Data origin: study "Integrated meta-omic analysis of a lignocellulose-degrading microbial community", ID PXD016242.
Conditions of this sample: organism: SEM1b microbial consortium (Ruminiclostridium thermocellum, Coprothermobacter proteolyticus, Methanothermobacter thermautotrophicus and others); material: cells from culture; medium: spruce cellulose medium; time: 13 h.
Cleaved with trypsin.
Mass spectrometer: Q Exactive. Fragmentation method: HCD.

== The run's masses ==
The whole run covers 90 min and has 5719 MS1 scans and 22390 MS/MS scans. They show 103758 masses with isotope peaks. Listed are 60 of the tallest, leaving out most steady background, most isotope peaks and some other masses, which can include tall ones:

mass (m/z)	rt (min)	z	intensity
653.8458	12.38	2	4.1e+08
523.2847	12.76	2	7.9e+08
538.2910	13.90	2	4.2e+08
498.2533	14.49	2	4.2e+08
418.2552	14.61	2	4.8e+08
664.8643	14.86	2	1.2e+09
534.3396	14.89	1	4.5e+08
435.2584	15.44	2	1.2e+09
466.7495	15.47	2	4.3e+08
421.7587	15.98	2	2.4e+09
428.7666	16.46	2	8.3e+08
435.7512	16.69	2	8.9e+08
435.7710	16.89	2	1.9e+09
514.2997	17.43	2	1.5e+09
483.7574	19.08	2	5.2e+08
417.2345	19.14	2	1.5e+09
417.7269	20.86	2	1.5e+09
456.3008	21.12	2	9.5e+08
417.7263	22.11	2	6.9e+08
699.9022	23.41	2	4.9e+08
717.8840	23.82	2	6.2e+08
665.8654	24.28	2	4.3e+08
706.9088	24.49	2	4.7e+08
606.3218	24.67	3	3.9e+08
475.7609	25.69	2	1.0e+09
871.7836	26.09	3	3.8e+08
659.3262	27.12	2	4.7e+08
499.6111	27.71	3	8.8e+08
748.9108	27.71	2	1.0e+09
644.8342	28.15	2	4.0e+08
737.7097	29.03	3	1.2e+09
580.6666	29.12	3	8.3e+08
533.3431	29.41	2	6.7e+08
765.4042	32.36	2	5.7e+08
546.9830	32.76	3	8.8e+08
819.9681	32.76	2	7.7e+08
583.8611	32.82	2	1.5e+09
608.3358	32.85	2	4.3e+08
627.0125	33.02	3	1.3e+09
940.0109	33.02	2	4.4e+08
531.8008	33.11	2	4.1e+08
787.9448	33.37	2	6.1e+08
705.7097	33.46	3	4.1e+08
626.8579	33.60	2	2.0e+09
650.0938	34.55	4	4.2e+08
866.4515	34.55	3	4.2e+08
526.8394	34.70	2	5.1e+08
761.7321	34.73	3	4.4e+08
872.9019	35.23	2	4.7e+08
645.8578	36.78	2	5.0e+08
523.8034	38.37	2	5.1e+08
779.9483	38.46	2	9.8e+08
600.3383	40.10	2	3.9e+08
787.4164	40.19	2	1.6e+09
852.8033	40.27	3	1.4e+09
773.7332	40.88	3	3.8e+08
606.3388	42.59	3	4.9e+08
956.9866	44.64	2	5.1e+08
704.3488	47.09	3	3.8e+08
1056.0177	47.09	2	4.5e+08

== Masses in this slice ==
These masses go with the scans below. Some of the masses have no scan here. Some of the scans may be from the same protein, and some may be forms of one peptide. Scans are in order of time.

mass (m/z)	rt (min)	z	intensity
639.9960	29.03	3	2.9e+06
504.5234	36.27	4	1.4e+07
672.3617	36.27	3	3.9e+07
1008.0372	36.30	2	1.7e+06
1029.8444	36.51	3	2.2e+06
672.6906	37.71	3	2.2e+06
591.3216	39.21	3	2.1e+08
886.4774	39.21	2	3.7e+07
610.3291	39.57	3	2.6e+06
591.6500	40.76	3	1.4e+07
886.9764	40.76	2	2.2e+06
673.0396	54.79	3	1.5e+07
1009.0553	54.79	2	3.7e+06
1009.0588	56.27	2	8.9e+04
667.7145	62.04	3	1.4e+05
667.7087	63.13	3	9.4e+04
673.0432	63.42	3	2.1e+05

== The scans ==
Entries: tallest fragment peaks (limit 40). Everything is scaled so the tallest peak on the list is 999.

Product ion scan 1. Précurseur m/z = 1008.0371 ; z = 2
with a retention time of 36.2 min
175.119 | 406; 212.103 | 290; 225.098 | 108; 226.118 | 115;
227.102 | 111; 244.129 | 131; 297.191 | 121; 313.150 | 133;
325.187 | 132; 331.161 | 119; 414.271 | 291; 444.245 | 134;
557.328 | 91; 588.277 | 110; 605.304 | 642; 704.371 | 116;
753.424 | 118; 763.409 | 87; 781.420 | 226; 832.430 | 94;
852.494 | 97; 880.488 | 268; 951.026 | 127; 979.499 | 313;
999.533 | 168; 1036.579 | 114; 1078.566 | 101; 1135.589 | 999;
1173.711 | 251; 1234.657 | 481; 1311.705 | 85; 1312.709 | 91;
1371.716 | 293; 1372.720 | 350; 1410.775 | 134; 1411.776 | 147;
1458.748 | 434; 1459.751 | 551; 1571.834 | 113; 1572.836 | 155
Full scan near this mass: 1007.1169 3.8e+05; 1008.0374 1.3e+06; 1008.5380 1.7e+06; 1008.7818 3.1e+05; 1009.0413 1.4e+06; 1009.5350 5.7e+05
Fragment matches:
175.119 y1
605.304 y5
704.371 y6
832.430 y7
979.499 y8
1078.566 y9
1135.589 y10
1234.657 y11
1371.716 y12
1458.748 y13
1571.834 y14
244.129 b2
331.161 b3
444.245 b4
557.328 b5
781.420 b7
880.488 b8
1036.579 b10
1311.705 b12
1410.775 b13
588.277 y5-NH3
226.118 b2-H2O
227.102 b2-NH3
313.150 b3-H2O
763.409 b7-H2O
753.424 a7
852.494 a8
999.533 parent-NH3 2+
225.098 int. SH
325.187 int. QVP
1312.709 b12 M+1
1372.720 y12 M+1
1411.776 b13 M+1
1459.751 y13 M+1
1572.836 y14 M+1
Interpretation: DKSLLSHVGVFQVPAFDR
Confidence: 99%

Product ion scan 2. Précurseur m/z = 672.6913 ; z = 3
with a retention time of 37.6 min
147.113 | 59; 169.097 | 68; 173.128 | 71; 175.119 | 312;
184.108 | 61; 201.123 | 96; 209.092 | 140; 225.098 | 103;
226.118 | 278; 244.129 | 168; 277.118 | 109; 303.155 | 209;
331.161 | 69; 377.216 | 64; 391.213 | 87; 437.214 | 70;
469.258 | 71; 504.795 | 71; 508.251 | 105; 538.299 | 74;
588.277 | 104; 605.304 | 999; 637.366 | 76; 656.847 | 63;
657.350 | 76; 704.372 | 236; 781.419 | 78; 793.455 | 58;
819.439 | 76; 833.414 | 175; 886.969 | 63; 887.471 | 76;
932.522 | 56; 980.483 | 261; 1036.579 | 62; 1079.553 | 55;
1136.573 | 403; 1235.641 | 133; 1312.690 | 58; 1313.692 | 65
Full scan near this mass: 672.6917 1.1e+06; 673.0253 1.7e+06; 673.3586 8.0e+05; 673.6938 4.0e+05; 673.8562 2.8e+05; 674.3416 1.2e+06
Against scan 1, this peptide measures about 0.99 Da heavier. The peaks in common include scan 1's b2, b3, b7, b10, y1, y5 and y6. Moved by the same mass: scan 1's b12 to 1312.690, y7 to 833.414, y8 to 980.483, y9 to 1079.553, y10 to 1136.573.
Fragment matches:
175.119 y1
437.214 y3
508.251 y4
605.304 y5
303.155 y5 2+
704.372 y6
833.414 y7
980.483 y8
1079.553 y9
1136.573 y10
1235.641 y11
886.969 y16 2+
244.129 b2
331.161 b3
781.419 b7
391.213 b7 2+
469.258 b9 2+
1036.579 b10
1312.690 b12
656.847 b12 2+
588.277 y5-NH3
226.118 b2-H2O
169.097 int. PA
173.128 int. SL-CO
201.123 int. SL
225.098 int. SH
277.118 int. FQ(deam)
657.350 b12 2+ M+1
887.471 y16 2+ M+1
1313.692 b12 M+1
Interpretation: DKSLLSHVGVFQ(deam)VPAFDR
Confidence: 99%

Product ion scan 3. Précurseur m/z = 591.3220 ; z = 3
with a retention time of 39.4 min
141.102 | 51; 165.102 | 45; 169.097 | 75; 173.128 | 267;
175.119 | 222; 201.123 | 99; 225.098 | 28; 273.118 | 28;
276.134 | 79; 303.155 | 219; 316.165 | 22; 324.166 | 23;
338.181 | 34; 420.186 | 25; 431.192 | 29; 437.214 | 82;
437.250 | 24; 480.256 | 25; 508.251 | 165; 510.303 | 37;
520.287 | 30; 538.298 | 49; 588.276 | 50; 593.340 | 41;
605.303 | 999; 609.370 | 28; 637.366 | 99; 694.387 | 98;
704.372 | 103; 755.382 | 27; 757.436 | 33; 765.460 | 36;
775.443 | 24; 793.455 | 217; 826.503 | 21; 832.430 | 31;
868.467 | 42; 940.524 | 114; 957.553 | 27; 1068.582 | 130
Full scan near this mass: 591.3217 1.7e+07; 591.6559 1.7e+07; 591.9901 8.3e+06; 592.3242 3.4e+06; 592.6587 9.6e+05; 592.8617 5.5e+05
Relative to scan 1, this peptide measures about 243.12 Da lighter. Shared peaks include scan 1's y1, y5, y6 and y7. Shifted by that mass: scan 1's b4 to 201.123 (b2 here), b7 to 538.298 (b5 here), b8 to 637.366 (b6 here), b10 to 793.455 (b8 here), b12 to 1068.582 (b10 here).
Fragment matches:
175.119 y1
437.214 y3
508.251 y4
605.303 y5
303.155 y5 2+
704.372 y6
832.430 y7
201.123 b2
538.298 b5
637.366 b6
694.387 b7
793.455 b8
940.524 b9
1068.582 b10
273.118 y2-NH3
420.186 y3-NH3
588.276 y5-NH3
520.287 b5-H2O
775.443 b8-H2O
173.128 a2
510.303 a5
609.370 a6
765.460 a8
141.102 int. PA-CO
169.097 int. PA
225.098 int. SH
276.134 int. FQ
316.165 int. PAF
324.166 int. SHV
338.181 int. LSH
431.192 int. PAFD
437.250 int. LSHV
Interpretation: SLLSHVGVFQVPAFDR
Confidence: 99%

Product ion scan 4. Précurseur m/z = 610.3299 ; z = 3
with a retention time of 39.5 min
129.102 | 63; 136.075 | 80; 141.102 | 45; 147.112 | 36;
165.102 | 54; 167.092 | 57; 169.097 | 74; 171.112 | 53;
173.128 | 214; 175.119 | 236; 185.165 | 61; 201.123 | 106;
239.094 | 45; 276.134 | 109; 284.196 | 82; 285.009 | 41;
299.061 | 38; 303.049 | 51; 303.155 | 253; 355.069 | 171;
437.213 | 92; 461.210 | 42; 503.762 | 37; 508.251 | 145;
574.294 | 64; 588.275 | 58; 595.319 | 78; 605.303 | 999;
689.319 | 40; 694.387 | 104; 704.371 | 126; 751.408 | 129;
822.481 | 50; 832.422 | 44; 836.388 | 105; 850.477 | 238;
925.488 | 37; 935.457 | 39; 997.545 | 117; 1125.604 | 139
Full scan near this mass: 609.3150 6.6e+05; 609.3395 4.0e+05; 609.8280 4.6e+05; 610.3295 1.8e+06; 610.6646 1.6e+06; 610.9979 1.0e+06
Compared with scan 3, the neutral mass is about 57.02 Da heavier. Shared peaks include scan 3's b2, y1, y3, y4, y5, y5 2+, y6 and y7. Shifted by that mass: scan 3's b5 to 595.319, b6 to 694.387, b7 to 751.408, b8 to 850.477, b9 to 997.545.
Fragment matches:
175.119 y1
437.213 y3
508.251 y4
605.303 y5
303.155 y5 2+
704.371 y6
832.422 y7
201.123 b2
595.319 b5
694.387 b6
751.408 b7
850.477 b8
997.545 b9
1125.604 b10
588.275 y5-NH3
173.128 a2
822.481 a8
141.102 int. PA-CO
169.097 int. PA
276.134 int. FQ
Interpretation: SLLSH(cam)VGVFQVPAFDR
Confidence: 70%

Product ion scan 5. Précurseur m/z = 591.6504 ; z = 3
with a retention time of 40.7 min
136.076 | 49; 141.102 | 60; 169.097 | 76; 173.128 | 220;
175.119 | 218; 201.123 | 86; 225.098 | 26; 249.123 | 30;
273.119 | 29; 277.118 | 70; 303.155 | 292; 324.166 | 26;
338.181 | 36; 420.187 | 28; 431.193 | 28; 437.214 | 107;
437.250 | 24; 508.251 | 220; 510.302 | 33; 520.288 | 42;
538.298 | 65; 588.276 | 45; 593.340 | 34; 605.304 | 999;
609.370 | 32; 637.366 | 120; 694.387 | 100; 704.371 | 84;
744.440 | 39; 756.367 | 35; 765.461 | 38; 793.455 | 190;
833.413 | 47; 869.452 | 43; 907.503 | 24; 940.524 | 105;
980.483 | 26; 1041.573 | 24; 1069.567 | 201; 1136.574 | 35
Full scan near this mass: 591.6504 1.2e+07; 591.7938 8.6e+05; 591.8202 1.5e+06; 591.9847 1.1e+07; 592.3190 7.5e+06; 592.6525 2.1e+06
Against scan 3, the neutral mass is about 0.99 Da heavier. Recurring here: scan 3's b8, b9, y1, y3, y4, y5, y5 2+ and y6. Shifted by that mass: that scan's b10 to 1069.567, y7 to 833.413.
Fragment matches:
175.119 y1
437.214 y3
508.251 y4
605.304 y5
303.155 y5 2+
704.371 y6
833.413 y7
980.483 y8
1136.574 y10
201.123 b2
538.298 b5
637.366 b6
694.387 b7
793.455 b8
940.524 b9
1069.567 b10
273.119 y2-NH3
420.187 y3-NH3
588.276 y5-NH3
520.288 b5-H2O
173.128 a2
510.302 a5
609.370 a6
765.461 a8
1041.573 a10
141.102 int. PA-CO
169.097 int. PA
225.098 int. SH
249.123 int. FQ(deam)-CO
277.118 int. FQ(deam)
324.166 int. SHV
338.181 int. LSH
431.193 int. PAFD
437.250 int. LSHV
Interpretation: SLLSHVGVFQ(deam)VPAFDR
Confidence: 99%

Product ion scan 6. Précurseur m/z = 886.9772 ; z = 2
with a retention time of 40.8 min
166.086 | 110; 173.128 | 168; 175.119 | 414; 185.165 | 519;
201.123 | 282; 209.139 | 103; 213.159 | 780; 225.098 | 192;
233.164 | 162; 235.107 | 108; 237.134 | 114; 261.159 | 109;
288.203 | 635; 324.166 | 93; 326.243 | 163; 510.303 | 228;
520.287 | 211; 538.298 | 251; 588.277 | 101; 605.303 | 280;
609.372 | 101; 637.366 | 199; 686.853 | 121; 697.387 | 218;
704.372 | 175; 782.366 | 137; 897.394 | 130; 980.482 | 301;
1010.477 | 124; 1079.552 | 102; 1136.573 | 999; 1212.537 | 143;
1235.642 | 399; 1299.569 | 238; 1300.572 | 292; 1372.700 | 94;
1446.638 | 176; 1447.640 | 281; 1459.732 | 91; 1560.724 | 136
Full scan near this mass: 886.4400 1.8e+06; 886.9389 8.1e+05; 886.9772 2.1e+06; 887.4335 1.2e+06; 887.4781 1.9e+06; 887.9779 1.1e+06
Same neutral mass as scan 5, at another charge and at about the same time. The peaks in common include scan 5's b2, b5, b6, y1, y5, y6, y8 and y10.
Fragment matches:
175.119 y1
605.303 y5
704.372 y6
980.482 y8
1079.552 y9
1136.573 y10
1235.642 y11
1372.700 y12
686.853 y12 2+
1459.732 y13
201.123 b2
538.298 b5
637.366 b6
588.277 y5-NH3
520.287 b5-H2O
173.128 a2
510.303 a5
609.372 a6
209.139 int. HV-CO
225.098 int. SH
237.134 int. HV
324.166 int. SHV
Interpretation: SLLSHVGVFQ(deam)VPAFDR
Confidence: 90%

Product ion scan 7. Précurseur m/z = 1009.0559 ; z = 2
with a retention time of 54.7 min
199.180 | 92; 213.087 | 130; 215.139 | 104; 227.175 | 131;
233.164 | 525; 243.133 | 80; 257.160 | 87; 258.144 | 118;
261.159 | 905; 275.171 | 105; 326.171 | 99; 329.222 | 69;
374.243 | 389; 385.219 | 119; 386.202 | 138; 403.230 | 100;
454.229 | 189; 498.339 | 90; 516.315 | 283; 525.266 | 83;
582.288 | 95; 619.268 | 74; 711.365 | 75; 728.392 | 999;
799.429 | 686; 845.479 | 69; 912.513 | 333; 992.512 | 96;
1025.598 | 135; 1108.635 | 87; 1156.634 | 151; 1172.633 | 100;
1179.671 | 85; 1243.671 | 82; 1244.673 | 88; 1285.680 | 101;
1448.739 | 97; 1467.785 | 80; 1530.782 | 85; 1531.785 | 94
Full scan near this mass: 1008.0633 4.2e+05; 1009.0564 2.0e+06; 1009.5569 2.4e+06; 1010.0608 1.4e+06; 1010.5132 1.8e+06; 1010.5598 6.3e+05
Fragment matches:
275.171 y2
403.230 y3
516.315 y4
728.392 y6
799.429 y7
912.513 y8
1025.598 y9
1172.633 y10
1243.671 y11
1530.782 y14
261.159 b2
374.243 b3
845.479 b8
992.512 b9
257.160 y2-H2O
258.144 y2-NH3
385.219 y3-H2O
386.202 y3-NH3
711.365 y6-NH3
1108.635 y10-CH4SO
1179.671 y11-CH4SO
233.164 a2
199.180 int. II-CO
213.087 int. PD
215.139 int. LT
227.175 int. II
326.171 int. PDL
454.229 int. PDLQ
582.288 int. PDLQQ
1244.673 y11 M+1
1531.785 y14 M+1
Interpretation: FIILTDAAM(ox)IIAPDLQQK
Confidence: 99%

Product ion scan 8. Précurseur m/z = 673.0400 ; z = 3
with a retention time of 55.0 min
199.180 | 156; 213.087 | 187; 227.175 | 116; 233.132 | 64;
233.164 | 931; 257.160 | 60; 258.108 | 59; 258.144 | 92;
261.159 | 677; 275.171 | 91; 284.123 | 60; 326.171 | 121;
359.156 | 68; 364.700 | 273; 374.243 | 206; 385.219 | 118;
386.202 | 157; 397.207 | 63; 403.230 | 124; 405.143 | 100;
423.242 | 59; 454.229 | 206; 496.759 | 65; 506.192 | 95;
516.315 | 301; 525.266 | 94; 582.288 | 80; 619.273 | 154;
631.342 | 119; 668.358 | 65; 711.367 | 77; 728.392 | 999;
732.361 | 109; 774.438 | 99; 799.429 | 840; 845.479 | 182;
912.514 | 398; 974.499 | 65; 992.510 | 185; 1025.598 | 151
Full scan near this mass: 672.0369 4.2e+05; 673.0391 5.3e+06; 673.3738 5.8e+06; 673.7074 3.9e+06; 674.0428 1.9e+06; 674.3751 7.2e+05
The same neutral mass as scan 7, at another charge and at about the same time. The peaks in common include that scan's b9, y2, y3, y4, y6, y7, y8 and y9.
Fragment matches:
275.171 y2
403.230 y3
516.315 y4
631.342 y5
728.392 y6
364.700 y6 2+
799.429 y7
912.514 y8
1025.598 y9
261.159 b2
374.243 b3
774.438 b7
845.479 b8
992.510 b9
257.160 y2-H2O
258.144 y2-NH3
385.219 y3-H2O
386.202 y3-NH3
711.367 y6-NH3
974.499 b9-H2O
233.164 a2
199.180 int. II-CO
213.087 int. PD
227.175 int. II
258.108 int. DAA
284.123 int. APD
326.171 int. PDL
359.156 int. TDAA
397.207 int. IAPD
405.143 int. DAAM(ox)
454.229 int. PDLQ
582.288 int. PDLQQ
Interpretation: FIILTDAAM(ox)IIAPDLQQK
Confidence: 99%

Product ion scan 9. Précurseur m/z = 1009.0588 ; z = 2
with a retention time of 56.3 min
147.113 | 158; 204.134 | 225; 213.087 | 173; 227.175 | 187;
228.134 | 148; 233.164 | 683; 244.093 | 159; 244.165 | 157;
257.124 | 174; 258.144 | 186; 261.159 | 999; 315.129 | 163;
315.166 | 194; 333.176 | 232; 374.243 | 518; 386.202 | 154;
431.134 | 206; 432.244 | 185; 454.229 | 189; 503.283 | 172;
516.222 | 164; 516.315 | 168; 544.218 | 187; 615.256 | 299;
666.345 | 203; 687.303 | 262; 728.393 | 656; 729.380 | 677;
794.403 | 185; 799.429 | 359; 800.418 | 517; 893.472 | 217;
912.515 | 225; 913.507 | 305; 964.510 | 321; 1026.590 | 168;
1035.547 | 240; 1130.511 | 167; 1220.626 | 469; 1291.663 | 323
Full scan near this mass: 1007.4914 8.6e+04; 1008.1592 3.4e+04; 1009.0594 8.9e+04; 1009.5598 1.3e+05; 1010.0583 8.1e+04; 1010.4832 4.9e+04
Same neutral mass as scan 8, at another charge. Recurring here: scan 8's b2, b3, y4, y6, y7 and y8.
Fragment matches:
147.113 y1
516.315 y4
728.393 y6
799.429 y7
912.515 y8
261.159 b2
374.243 b3
258.144 y2-NH3
386.202 y3-NH3
233.164 a2
454.229 int. PDLQ
Interpretation: FIILTDAAM(ox)IIAPDLQQK
Confidence: 90%

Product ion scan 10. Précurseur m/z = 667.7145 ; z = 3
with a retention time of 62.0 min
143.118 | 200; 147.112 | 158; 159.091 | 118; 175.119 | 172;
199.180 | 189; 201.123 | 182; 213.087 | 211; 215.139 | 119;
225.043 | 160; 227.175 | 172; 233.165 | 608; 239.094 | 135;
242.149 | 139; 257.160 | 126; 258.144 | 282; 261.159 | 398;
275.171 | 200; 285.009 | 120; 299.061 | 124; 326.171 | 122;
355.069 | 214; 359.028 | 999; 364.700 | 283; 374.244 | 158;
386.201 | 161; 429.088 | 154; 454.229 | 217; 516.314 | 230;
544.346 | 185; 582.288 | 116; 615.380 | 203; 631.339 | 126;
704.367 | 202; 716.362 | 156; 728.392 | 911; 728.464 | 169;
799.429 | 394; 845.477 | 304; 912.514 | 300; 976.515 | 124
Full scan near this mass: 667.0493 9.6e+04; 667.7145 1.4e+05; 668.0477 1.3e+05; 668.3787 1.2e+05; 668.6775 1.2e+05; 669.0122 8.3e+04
Compared with scan 7, the neutral mass is about 15.98 Da lighter. Shared peaks include scan 7's b2, b3, b8, y2, y4, y6, y7 and y8. Shifted by that mass: that scan's b9 to 976.515.
Fragment matches:
147.112 y1
275.171 y2
516.314 y4
631.339 y5
728.392 y6
364.700 y6 2+
799.429 y7
912.514 y8
261.159 b2
374.244 b3
845.477 b8
976.515 b9
257.160 y2-H2O
258.144 y2-NH3
386.201 y3-NH3
233.165 a2
199.180 int. II-CO
213.087 int. PD
215.139 int. LT
227.175 int. II
242.149 int. LQ
326.171 int. PDL
454.229 int. PDLQ
582.288 int. PDLQQ
Interpretation: FIILTDAAMIIAPDLQQK
Confidence: 90%

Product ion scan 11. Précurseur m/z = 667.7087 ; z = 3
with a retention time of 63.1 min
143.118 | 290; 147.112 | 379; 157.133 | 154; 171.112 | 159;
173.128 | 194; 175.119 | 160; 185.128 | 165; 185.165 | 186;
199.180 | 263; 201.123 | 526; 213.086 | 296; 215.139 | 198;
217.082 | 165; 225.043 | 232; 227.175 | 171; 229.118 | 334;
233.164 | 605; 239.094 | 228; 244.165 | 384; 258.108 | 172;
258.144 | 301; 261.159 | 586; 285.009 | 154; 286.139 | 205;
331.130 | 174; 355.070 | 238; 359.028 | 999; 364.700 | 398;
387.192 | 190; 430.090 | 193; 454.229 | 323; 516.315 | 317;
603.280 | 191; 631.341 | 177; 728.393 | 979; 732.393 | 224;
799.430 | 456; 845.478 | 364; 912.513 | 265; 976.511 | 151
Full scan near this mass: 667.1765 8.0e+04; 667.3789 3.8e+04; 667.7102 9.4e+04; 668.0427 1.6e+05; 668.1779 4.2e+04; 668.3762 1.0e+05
The same precursor as scan 10. Recurring here: scan 10's b9, y1, y4, y5, y6, y6 2+, y7 and y8.
Fragment matches:
147.112 y1
516.315 y4
631.341 y5
728.393 y6
364.700 y6 2+
799.430 y7
912.513 y8
261.159 b2
845.478 b8
976.511 b9
258.144 y2-NH3
233.164 a2
157.133 int. IA-CO
185.128 int. IA
199.180 int. II-CO
201.123 int. DL-CO
213.086 int. PD
215.139 int. LT
217.082 int. TD
227.175 int. II
229.118 int. DL
258.108 int. DAA
454.229 int. PDLQ
Interpretation: FIILTDAAMIIAPDLQQK
Confidence: 99%

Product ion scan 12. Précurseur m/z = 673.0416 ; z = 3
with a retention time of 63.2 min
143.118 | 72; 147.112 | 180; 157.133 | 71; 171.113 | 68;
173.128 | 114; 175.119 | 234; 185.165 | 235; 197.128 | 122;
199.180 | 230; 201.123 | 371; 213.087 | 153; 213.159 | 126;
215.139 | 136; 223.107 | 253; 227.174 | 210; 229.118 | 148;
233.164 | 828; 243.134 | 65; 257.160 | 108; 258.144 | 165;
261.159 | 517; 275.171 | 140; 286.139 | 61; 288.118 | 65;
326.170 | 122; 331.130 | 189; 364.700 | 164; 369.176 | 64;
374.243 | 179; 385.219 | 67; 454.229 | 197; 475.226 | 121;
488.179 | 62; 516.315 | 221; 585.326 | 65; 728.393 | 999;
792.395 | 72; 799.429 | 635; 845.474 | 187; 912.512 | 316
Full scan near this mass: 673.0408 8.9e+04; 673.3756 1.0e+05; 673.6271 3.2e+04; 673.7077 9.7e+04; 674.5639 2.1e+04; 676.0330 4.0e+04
Same neutral mass as scan 9, at another charge, but 7 min later. The peaks in common include scan 9's b2, b3, y1, y4, y6, y7 and y8.
Fragment matches:
147.112 y1
275.171 y2
516.315 y4
728.393 y6
364.700 y6 2+
799.429 y7
912.512 y8
261.159 b2
374.243 b3
845.474 b8
257.160 y2-H2O
258.144 y2-NH3
385.219 y3-H2O
233.164 a2
197.128 int. LT-H2O
199.180 int. II-CO
201.123 int. DL-CO
213.087 int. PD
215.139 int. LT
227.174 int. II
229.118 int. DL
288.118 int. TDA
326.170 int. PDL
454.229 int. PDLQ
Interpretation: FIILTDAAM(ox)IIAPDLQQK
Confidence: 99%

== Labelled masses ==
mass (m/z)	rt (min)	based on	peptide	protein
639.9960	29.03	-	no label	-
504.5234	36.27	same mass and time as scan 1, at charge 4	DKSLLSHVGVFQVPAFDR	ptb2
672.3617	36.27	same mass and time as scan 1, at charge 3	DKSLLSHVGVFQVPAFDR	ptb2
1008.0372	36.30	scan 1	DKSLLSHVGVFQVPAFDR	ptb2
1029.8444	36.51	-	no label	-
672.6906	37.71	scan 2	DKSLLSHVGVFQ(deam)VPAFDR	ptb2
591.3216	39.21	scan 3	SLLSHVGVFQVPAFDR	ptb2
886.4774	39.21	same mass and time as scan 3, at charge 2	SLLSHVGVFQVPAFDR	ptb2
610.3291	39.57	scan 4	SLLSH(cam)VGVFQVPAFDR (uncertain)	ptb2, if the peptide is right
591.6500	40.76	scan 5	SLLSHVGVFQ(deam)VPAFDR	ptb2
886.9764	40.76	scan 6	SLLSHVGVFQ(deam)VPAFDR	ptb2
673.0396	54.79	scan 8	FIILTDAAM(ox)IIAPDLQQK	ptb2
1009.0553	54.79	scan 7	FIILTDAAM(ox)IIAPDLQQK	ptb2
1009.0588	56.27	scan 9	FIILTDAAM(ox)IIAPDLQQK	ptb2
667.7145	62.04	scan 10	FIILTDAAMIIAPDLQQK	ptb2
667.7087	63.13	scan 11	FIILTDAAMIIAPDLQQK	ptb2
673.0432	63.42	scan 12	FIILTDAAM(ox)IIAPDLQQK	ptb2

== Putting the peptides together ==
- Scans 1, 2, 3, 5, 6, 7, 8, 9, 10, 11 and 12: 3 peptides of Phosphate butyryltransferase (ptb2, B5YA15, Coprothermobacter proteolyticus). These scans cover residues 118-153 of its 303 residues. Scan 4 may belong here too.